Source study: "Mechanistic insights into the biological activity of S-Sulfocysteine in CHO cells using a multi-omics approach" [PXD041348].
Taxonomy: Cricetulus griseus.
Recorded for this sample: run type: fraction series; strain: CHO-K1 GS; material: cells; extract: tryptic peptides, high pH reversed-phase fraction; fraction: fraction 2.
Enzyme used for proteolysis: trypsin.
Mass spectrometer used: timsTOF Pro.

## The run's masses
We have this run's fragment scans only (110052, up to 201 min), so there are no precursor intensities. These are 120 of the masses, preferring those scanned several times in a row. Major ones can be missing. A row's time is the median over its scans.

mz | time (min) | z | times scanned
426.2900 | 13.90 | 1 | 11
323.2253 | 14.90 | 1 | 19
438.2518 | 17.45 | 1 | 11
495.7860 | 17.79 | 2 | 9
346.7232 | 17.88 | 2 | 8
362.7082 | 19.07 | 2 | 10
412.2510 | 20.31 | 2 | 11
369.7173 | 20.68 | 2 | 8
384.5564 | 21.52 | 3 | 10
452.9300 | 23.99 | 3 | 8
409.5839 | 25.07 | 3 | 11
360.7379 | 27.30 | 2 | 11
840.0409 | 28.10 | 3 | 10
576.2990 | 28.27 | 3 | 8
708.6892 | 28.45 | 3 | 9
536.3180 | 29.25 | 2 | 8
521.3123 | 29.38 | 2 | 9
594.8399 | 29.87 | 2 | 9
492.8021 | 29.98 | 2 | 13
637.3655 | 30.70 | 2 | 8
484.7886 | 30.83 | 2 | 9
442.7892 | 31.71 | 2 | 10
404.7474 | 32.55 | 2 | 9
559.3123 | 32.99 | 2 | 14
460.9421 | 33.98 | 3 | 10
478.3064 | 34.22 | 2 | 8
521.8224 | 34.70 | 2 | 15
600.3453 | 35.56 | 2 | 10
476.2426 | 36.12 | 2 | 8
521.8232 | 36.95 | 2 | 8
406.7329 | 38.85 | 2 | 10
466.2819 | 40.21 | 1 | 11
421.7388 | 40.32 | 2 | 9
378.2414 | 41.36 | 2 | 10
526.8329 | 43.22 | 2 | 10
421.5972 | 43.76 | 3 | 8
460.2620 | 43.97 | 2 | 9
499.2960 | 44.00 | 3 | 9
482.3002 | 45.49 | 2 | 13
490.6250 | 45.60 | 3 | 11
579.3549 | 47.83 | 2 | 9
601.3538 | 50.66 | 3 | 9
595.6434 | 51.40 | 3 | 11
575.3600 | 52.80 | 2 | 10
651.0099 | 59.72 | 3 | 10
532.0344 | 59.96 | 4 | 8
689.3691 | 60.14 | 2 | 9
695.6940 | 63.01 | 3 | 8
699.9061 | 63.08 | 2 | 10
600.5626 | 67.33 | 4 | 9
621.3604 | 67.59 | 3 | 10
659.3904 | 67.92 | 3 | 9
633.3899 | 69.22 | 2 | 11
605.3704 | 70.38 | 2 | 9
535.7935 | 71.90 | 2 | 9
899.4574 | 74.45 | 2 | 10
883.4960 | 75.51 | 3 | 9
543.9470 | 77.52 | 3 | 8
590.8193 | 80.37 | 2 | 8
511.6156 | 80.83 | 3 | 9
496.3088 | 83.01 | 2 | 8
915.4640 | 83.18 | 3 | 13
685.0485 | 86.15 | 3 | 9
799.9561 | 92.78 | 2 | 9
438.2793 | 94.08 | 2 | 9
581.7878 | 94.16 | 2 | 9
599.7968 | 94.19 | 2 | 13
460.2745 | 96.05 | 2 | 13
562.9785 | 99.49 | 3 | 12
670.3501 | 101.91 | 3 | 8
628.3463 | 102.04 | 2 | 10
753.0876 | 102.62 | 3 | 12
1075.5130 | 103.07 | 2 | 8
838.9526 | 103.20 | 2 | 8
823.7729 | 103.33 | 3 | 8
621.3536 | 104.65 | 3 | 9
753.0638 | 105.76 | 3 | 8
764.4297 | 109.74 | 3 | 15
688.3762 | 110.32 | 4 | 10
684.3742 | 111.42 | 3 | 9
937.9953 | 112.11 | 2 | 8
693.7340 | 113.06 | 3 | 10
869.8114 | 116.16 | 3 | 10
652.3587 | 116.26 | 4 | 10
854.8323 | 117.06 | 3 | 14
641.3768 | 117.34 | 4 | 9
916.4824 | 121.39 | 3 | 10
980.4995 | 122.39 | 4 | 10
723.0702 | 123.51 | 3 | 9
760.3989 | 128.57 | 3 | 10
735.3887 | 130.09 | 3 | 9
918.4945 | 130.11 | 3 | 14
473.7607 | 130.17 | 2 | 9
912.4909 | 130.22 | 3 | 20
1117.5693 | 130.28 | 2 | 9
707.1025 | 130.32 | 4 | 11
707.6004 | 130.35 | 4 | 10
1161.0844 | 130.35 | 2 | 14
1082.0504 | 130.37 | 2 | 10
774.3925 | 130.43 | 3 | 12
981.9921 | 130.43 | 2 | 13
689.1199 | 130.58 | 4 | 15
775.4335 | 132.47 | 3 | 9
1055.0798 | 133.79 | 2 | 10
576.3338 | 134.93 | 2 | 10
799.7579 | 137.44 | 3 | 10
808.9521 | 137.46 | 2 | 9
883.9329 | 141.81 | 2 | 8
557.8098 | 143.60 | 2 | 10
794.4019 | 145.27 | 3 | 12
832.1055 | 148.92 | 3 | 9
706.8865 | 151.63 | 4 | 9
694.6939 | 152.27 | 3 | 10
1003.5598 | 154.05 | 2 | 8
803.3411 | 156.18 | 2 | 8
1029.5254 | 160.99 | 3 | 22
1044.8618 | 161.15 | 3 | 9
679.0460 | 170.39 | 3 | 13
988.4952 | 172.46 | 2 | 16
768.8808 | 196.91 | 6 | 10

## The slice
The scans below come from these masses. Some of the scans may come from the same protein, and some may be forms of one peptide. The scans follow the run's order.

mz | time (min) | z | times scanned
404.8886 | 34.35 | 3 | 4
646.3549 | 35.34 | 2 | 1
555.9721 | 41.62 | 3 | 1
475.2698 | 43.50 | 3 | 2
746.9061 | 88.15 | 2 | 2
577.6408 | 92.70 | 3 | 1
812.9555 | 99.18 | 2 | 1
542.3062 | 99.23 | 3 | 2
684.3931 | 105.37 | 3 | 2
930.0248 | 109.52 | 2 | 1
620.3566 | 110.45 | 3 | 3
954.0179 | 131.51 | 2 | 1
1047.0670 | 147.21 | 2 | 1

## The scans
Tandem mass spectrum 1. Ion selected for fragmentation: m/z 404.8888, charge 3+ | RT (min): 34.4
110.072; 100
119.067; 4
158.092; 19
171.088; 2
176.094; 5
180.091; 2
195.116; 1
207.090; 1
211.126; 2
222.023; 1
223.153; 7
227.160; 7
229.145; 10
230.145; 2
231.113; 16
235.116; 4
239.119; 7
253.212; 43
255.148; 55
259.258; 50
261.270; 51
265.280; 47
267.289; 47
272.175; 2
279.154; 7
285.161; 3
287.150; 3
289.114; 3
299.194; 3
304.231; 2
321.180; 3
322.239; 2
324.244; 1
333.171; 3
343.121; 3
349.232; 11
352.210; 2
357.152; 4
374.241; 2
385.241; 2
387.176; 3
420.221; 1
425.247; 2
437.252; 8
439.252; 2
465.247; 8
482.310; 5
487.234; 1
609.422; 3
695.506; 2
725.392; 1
Assignment: (+304.21)-C(+57.02)HEPLPR, 70%
Source protein: Zyxin (Zyx, A0A8C2L6K0), if the peptide is right
Assigned peaks:
110.072  H immonium
158.092  y1-NH3
255.148  y2-NH3
272.175  y2
437.252  a1
465.247  b1
482.310  y4

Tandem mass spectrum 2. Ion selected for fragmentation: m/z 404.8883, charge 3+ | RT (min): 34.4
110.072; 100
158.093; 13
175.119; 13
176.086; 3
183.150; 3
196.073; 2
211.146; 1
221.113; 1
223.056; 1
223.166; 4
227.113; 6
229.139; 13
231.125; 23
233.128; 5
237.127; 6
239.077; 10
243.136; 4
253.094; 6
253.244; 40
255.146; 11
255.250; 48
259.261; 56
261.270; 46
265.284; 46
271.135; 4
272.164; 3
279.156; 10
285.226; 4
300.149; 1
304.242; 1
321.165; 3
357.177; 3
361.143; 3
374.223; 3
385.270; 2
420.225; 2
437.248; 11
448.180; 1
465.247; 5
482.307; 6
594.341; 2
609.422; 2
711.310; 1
Assignment: (+304.21)-C(+57.02)HEPLPR, 90%
Source protein: Zyxin (Zyx, A0A8C2L6K0)
Assigned peaks:
110.072  H immonium
158.093  y1-NH3
175.119  y1
255.146  y2-NH3
357.177  b3-H2O++
437.248  a1
465.247  b1
482.307  y4

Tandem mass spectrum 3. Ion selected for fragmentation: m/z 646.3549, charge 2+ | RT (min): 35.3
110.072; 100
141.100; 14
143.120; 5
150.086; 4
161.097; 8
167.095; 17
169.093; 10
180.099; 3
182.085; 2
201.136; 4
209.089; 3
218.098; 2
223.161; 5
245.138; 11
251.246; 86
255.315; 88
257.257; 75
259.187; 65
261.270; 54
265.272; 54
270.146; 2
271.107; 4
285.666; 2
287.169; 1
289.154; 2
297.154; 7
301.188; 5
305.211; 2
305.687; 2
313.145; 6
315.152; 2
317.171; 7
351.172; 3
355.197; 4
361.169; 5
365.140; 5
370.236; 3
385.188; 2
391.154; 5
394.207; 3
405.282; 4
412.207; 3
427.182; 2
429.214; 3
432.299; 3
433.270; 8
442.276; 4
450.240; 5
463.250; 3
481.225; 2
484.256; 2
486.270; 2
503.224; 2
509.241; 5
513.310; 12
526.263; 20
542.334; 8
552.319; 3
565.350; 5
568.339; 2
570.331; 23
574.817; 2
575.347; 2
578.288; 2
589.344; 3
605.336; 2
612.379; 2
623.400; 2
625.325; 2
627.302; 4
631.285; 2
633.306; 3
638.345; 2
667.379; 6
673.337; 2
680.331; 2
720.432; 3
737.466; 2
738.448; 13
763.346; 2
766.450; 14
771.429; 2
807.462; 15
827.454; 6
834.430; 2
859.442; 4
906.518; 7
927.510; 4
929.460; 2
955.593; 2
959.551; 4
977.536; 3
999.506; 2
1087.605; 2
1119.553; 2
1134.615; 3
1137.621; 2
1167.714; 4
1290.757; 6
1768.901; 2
Assignment: (+304.21)-QHPVPPAQN, 40%
Source protein: Zyxin (Zyx, A0A8C2L6K0), if the peptide is right
Assigned peaks:
110.072  H immonium
297.154  internal PAQ
305.211  whole tag
394.207  internal PPAQ
405.282  a1
429.214  y4
433.270  b1
509.241  y5-NH3
526.263  y5
542.334  a2
552.319  b2-H2O
570.331  b2
625.325  y6
667.379  b3
766.450  b4
859.442  y8

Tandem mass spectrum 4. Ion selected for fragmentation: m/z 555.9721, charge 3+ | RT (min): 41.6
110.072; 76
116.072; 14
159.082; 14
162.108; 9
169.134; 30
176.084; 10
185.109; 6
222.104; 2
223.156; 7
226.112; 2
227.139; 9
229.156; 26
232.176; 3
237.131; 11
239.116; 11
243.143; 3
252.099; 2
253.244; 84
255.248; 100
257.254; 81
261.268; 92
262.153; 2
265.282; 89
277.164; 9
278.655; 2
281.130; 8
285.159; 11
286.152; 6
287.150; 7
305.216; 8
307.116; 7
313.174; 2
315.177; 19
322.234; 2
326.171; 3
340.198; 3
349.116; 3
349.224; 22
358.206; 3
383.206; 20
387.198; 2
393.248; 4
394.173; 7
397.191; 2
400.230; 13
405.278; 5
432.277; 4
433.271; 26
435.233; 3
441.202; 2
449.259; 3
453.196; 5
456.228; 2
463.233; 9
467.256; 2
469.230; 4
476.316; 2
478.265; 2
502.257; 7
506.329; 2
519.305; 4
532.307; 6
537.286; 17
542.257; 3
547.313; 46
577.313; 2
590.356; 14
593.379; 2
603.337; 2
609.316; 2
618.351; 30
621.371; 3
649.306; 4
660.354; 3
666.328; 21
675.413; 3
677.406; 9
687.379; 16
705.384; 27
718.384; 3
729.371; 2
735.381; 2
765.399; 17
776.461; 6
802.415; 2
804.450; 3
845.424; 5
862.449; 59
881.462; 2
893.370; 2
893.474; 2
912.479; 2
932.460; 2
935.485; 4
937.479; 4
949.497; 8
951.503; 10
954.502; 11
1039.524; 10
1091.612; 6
Assignment: (+304.21)-QNASVPVEHPQR, 99%
Source protein: Zyxin (Zyx, A0A8C2L6K0)
Assigned peaks:
110.072  H immonium
286.152  y2-NH3
326.171  internal PVE
383.206  y6++
400.230  y3
405.278  a1
433.271  b1
537.286  y4
547.313  b2
590.356  a3
618.351  b3
649.306  y5-NH3
666.328  y5
705.384  b4
765.399  y6
804.450  b5
845.424  y7-NH3
862.449  y7

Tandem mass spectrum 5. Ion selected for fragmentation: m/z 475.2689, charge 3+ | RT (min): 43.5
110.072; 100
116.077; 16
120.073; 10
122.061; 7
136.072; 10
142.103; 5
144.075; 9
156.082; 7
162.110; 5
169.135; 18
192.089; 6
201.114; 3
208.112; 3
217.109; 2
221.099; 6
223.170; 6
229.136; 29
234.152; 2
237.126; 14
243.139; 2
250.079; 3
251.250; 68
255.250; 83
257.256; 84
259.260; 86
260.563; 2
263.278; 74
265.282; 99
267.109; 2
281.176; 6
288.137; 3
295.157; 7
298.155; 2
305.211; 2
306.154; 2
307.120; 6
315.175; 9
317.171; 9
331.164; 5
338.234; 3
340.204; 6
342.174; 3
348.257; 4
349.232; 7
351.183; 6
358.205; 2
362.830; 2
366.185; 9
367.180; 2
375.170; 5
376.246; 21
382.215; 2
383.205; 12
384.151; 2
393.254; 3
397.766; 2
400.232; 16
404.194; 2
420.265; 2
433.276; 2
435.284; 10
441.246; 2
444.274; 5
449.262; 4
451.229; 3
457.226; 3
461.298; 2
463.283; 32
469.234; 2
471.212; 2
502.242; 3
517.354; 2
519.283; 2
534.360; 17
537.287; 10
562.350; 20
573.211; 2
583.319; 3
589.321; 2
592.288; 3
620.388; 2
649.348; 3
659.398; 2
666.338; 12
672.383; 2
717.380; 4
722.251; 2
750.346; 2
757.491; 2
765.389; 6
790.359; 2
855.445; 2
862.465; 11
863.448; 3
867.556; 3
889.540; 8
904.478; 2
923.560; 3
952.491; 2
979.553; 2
Compared with scan 4, the neutral mass is about 242.11 Da lighter. Recurring here: scan 4's y3, y4, y5, y6, y6++ and y7. Shifted by that mass: that scan's b3 to 376.246 (b1 here), b4 to 463.283 (b2 here), b5 to 562.350 (b3 here).
Assignment: (+304.21)-ASVPVEHPQR, 98%
Source protein: Zyxin (Zyx, A0A8C2L6K0)
Assigned peaks:
110.072  H immonium
305.211  whole tag
348.257  a1
376.246  b1
383.205  y6++
400.232  y3
435.284  a2
463.283  b2
534.360  a3
537.287  y4
562.350  b3
659.398  b4
666.338  y5
765.389  y6
862.465  y7

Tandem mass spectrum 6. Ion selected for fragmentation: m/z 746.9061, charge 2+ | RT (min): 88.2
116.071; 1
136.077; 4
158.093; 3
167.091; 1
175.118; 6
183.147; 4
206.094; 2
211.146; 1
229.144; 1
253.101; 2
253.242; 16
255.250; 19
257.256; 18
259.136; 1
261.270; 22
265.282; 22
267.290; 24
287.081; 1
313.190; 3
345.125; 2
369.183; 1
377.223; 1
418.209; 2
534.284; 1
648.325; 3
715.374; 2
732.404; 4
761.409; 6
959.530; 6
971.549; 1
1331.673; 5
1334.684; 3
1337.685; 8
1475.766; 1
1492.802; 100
Assignment: (+304.21)-GGDNIPLSPYR, 90%
Source protein: Filamin, beta (Flnb, G3HFM4)
Assigned peaks:
136.077  Y immonium
158.093  y1-NH3
175.118  y1
418.209  y3-NH3
534.284  b3
648.325  b4
715.374  y6-NH3
732.404  y6
761.409  b5
959.530  y8
971.549  b7
1492.802  parent

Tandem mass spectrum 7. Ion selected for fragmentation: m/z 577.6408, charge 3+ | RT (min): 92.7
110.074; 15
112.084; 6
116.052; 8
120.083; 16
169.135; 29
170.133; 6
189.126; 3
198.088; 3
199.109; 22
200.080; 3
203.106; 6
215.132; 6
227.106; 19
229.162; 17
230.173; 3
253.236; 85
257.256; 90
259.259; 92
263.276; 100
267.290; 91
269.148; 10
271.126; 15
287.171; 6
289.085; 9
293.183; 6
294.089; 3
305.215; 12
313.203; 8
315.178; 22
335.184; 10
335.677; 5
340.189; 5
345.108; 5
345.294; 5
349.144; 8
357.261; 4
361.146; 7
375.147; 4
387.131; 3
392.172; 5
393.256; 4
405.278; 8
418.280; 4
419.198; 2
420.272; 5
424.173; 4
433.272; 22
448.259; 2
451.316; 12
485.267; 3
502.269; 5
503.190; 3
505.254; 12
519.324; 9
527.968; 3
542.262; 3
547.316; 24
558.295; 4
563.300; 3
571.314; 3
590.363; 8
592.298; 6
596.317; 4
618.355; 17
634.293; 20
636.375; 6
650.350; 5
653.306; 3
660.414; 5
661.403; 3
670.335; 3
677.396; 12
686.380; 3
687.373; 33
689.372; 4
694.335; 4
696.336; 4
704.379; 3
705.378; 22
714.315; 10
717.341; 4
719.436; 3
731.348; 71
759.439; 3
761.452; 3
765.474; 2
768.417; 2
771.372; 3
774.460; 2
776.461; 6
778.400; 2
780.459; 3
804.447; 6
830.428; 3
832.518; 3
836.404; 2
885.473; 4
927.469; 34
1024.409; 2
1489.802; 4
Assignment: (+304.21)-QNASVPVPELC(+57.02)GR, 99%
Source protein: Zyxin (Zyx, A0A8C2L6K0)
Assigned peaks:
305.215  whole tag
375.147  y3-NH3
392.172  y3
405.278  a1
433.272  b1
505.254  y4
519.324  a2
547.316  b2
590.363  a3
618.355  b3
634.293  y5
687.373  b4-H2O
696.336  internal PVPELC(+57.02)
705.378  b4
714.315  y6-NH3
731.348  y6
776.461  a5
804.447  b5
830.428  y7
927.469  y8

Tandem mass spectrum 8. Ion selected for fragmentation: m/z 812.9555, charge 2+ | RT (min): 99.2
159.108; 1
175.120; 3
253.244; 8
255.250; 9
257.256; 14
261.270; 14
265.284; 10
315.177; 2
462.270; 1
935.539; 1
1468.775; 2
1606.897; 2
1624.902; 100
Assignment: (+304.21)-ETSSILVESVTR, 90%
Source protein: Filamin, beta (Flnb, G3HFM4)
Assigned peaks:
175.120  y1
462.270  y4
935.539  b6
1624.902  parent

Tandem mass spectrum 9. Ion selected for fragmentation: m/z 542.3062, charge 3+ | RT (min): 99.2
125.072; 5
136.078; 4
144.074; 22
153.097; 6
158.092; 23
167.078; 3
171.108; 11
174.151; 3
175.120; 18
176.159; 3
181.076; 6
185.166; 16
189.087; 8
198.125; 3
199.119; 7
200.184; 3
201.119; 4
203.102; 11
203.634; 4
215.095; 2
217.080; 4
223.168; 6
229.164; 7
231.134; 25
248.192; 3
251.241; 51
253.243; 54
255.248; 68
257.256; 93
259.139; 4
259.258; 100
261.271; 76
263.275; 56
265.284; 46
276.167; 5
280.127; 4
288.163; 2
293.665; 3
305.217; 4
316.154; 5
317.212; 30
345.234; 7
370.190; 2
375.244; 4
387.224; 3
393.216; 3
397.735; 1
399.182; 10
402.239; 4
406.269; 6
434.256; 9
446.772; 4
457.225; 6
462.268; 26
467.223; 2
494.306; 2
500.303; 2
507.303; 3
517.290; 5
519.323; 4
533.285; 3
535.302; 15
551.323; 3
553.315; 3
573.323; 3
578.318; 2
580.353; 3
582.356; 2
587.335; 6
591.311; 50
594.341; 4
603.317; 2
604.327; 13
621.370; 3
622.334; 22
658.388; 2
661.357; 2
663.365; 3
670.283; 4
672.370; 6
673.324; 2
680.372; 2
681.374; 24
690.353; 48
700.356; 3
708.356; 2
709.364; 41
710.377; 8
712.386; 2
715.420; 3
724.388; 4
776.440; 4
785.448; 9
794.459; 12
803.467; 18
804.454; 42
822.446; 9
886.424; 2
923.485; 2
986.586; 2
Assignment: (+304.21)-ETSSILVESVTR, 99%
Source protein: Filamin, beta (Flnb, G3HFM4)
Assigned peaks:
158.092  y1-NH3
175.120  y1
259.139  y2-NH3
276.167  y2
305.217  whole tag
402.239  y7++
406.269  a1
434.256  b1
462.268  y4
507.303  a2
517.290  b2-H2O
535.302  b2
587.335  y11-H2O++
591.311  y5
594.341  a3
604.327  b3-H2O
622.334  b3
672.370  y6-H2O
681.374  a4
709.364  b4
785.448  y7-H2O
794.459  a5
803.467  y7
804.454  b5-H2O
822.446  b5

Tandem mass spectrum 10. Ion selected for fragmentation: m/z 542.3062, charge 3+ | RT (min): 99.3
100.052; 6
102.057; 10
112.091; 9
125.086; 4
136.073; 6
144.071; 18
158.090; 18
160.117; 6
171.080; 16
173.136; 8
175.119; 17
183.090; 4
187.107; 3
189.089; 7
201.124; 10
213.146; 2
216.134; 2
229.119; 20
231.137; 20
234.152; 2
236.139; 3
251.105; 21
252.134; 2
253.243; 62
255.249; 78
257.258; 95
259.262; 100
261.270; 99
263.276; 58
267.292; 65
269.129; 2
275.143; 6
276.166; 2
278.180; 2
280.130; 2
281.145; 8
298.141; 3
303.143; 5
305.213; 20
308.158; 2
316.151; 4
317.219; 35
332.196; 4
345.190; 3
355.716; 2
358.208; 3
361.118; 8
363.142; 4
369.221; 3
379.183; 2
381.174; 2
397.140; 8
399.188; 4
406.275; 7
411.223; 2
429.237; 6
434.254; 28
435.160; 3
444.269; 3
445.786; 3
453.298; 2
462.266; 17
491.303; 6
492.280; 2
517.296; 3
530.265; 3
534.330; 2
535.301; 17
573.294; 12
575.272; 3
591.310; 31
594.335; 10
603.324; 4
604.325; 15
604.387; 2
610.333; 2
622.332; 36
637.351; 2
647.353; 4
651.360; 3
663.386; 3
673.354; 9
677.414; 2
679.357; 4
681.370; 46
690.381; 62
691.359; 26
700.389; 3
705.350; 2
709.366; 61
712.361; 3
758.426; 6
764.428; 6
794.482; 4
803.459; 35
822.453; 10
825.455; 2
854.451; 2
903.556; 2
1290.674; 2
Same precursor as scan 9 and at about the same time. Shared peaks include scan 9's b3, b4, b5, y1, y2, y4, y5 and y7.
Assignment: (+304.21)-ETSSILVESVTR, 99%
Source protein: Filamin, beta (Flnb, G3HFM4)
Assigned peaks:
158.090  y1-NH3
175.119  y1
276.166  y2
298.141  internal VES-H2O
305.213  whole tag
316.151  internal VES
358.208  y3-NH3
434.254  b1
462.266  y4
517.296  b2-H2O
535.301  b2
573.294  y5-H2O
591.310  y5
594.335  a3
604.325  b3-H2O
622.332  b3
673.354  y6-NH3
681.370  a4
690.381  y6
691.359  b4-H2O
709.366  b4
803.459  y7
822.453  b5

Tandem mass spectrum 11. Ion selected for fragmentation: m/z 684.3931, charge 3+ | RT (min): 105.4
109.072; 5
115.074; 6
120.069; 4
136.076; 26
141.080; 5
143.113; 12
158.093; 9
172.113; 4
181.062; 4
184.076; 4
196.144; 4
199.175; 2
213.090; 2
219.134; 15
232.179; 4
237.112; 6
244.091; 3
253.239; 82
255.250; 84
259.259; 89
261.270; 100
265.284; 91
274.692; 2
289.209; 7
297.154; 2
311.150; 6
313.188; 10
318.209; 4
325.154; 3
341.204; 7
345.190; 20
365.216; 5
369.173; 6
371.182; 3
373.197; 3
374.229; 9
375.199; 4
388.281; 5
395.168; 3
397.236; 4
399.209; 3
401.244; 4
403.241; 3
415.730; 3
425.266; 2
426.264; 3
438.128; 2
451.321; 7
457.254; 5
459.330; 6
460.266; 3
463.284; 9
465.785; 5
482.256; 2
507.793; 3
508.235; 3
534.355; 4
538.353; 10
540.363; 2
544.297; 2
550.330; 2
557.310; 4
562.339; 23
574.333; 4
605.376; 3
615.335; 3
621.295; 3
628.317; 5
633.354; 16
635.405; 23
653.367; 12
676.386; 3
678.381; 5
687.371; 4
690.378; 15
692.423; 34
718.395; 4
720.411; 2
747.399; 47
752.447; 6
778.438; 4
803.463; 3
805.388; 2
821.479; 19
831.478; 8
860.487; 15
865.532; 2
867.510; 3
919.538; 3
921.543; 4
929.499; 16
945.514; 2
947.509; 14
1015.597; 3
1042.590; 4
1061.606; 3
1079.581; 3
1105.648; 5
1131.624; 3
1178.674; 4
Assignment: (+304.21)-EAGAGGLSIAVEGPSK(+304.21), 99%
Source protein: Filamin, beta (Flnb, G3HFM4)
Assigned peaks:
318.209  y3++
451.321  y1
538.353  y2
544.297  b3-H2O
615.335  b4-H2O
633.354  b4
635.405  y3
678.381  parent-H2O+++
690.378  b5
692.423  y4
747.399  b6
803.463  y5-H2O
821.479  y5
860.487  b7
929.499  b8-H2O
947.509  b8
1042.590  b9-H2O
1131.624  b10
Probable second peptide in the scan: (+304.21)-SAVDQAGGAQIVIDHLR (3+, m/z 685.38): y3 425.266, b2 463.284, y6 752.447, y7 865.532, y11 1178.674

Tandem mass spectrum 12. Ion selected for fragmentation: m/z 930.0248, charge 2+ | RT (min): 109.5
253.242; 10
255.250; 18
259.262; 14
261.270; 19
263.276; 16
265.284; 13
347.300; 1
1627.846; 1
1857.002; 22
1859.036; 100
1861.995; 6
Assignment: (+304.21)-TGEEVGFVVDAK(+304.21), 60%
Source protein: Filamin, beta (Flnb, G3HFM4), if the peptide is right
Assigned peaks:
1859.036  parent

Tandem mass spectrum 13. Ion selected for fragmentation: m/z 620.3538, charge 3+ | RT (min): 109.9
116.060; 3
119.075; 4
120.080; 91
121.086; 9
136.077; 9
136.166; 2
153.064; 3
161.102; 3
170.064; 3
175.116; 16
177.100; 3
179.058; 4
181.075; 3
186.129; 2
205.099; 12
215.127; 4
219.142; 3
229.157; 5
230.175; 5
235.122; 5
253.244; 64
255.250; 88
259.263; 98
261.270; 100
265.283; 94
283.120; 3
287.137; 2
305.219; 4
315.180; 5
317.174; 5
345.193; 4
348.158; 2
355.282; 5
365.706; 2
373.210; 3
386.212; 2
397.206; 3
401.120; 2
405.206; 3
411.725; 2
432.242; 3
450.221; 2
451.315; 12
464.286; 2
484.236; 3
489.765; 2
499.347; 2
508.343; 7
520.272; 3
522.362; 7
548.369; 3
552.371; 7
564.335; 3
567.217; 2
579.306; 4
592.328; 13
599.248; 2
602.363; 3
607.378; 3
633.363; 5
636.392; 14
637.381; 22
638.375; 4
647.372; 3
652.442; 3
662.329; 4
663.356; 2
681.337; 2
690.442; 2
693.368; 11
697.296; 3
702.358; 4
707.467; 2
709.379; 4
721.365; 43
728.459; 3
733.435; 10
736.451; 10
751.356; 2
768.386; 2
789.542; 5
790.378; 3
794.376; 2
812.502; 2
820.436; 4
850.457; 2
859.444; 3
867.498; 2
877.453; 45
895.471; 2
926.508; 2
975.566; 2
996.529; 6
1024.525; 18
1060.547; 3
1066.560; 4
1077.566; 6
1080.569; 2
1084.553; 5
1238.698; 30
Assignment: (+304.21)-TGEEVGFVVDAK(+304.21), 99%
Source protein: Filamin, beta (Flnb, G3HFM4)
Assigned peaks:
120.080  F immonium
451.315  y1
522.362  y2
564.335  a3
592.328  b3
637.381  y3
693.368  a4
721.365  b4
736.451  y4
820.436  b5
859.444  b6-H2O
877.453  b6
996.529  a7
1024.525  b7

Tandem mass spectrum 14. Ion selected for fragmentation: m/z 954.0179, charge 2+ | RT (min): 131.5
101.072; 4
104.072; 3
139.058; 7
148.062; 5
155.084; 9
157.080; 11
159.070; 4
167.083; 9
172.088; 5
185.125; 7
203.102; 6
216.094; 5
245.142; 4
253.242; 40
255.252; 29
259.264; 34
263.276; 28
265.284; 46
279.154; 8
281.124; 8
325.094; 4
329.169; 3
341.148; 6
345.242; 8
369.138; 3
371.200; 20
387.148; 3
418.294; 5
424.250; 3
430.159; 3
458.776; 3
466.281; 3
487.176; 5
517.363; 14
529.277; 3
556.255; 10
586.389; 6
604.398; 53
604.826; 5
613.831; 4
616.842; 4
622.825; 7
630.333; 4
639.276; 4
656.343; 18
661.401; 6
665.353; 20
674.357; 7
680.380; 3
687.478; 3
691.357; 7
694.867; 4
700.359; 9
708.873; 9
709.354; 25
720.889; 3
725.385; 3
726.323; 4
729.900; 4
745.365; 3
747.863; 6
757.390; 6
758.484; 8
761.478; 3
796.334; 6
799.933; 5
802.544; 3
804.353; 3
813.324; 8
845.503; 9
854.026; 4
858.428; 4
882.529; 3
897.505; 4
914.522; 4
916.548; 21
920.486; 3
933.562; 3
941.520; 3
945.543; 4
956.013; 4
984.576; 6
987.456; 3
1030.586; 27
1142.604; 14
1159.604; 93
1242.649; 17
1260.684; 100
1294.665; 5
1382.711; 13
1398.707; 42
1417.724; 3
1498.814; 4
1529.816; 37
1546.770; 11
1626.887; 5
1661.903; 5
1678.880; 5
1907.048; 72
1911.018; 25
Assignment: (+304.21)-LVSPGSANETSSILVE, 99%
Source protein: Filamin, beta (Flnb, G3HFM4)
Assigned peaks:
148.062  y1
418.294  b1
517.363  b2
586.389  b3-H2O
604.398  b3
758.484  b5
845.503  b6
916.548  b7
1030.586  b8
1142.604  b9-NH3
1242.649  b10-H2O
1260.684  b10
1417.724  b12-NH3
1529.816  b13-H2O

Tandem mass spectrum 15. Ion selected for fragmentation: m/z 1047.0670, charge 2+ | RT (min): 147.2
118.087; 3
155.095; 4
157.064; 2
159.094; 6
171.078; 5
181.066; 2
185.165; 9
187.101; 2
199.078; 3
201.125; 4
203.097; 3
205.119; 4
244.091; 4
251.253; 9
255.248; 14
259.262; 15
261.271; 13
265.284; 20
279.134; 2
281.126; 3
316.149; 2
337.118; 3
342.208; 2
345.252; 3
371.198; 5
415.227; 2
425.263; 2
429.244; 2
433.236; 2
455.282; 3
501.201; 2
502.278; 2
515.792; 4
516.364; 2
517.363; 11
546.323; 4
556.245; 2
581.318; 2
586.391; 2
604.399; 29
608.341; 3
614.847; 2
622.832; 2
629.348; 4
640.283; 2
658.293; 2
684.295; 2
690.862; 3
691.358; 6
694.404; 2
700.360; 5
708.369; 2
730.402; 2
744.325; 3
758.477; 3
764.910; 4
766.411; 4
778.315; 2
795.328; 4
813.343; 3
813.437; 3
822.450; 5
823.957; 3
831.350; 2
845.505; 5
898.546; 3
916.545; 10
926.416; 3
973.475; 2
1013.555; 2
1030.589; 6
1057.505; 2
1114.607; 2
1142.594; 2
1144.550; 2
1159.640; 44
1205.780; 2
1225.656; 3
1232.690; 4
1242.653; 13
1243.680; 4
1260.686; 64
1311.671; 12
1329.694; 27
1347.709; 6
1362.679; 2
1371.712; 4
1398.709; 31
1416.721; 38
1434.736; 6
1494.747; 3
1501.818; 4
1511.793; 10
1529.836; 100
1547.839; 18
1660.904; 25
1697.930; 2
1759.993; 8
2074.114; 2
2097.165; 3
Relative to scan 14, this peptide measures about 186.10 Da heavier. Recurring here: that scan's b2, b3, b5, b6, b7, b8 and b10.
Assignment: (+304.21)-LVSPGSANETSSILVESV, 99%
Source protein: Filamin, beta (Flnb, G3HFM4)
Assigned peaks:
118.087  y1
201.125  internal SI
205.119  y2
316.149  y3-H2O
415.227  y4-H2O
433.236  y4
517.363  b2
546.323  y5
586.391  b3-H2O
604.399  b3
758.477  b5
845.505  b6
898.546  b7-H2O
916.545  b7
1013.555  b8-NH3
1030.589  b8
1142.594  b9-NH3
1159.640  b9
1232.690  a10
1242.653  b10-H2O
1260.686  b10
1329.694  b11-H2O
1347.709  b11
1416.721  b12-H2O
1434.736  b12
1529.836  b13-H2O
1547.839  b13
1660.904  b14
1759.993  b15

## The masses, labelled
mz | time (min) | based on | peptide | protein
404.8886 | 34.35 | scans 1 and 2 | (+304.21)-C(+57.02)HEPLPR | Zyx
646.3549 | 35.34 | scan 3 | (+304.21)-QHPVPPAQN (only a guess) | Zyx, if the peptide is right
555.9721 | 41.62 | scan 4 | (+304.21)-QNASVPVEHPQR | Zyx
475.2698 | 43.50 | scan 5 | (+304.21)-ASVPVEHPQR | Zyx
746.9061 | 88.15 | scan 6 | (+304.21)-GGDNIPLSPYR | Flnb
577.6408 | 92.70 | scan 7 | (+304.21)-QNASVPVPELC(+57.02)GR | Zyx
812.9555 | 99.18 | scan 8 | (+304.21)-ETSSILVESVTR | Flnb
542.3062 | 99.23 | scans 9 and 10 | (+304.21)-ETSSILVESVTR | Flnb
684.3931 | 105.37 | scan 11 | (+304.21)-EAGAGGLSIAVEGPSK(+304.21) | Flnb
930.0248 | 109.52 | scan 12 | (+304.21)-TGEEVGFVVDAK(+304.21) (uncertain) | Flnb, if the peptide is right
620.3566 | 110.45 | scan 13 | (+304.21)-TGEEVGFVVDAK(+304.21) | Flnb
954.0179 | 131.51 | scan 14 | (+304.21)-LVSPGSANETSSILVE | Flnb
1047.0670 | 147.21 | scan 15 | (+304.21)-LVSPGSANETSSILVESV | Flnb

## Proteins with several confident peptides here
- Scans 2, 4, 5 and 7: 4 peptides of Zyxin (Zyx, A0A8C2L6K0). These scans cover residues 369-400 of its 579 residues. Scans 1 and 3 may belong here too.
- Scans 6, 8, 9, 10, 11, 13, 14 and 15: 6 peptides of Filamin, beta (Flnb, G3HFM4). These scans cover residues 1595-1605, 1630-1641, 2220-2235 and 2476-2495 of its 2602 residues. Scan 12 may belong here too.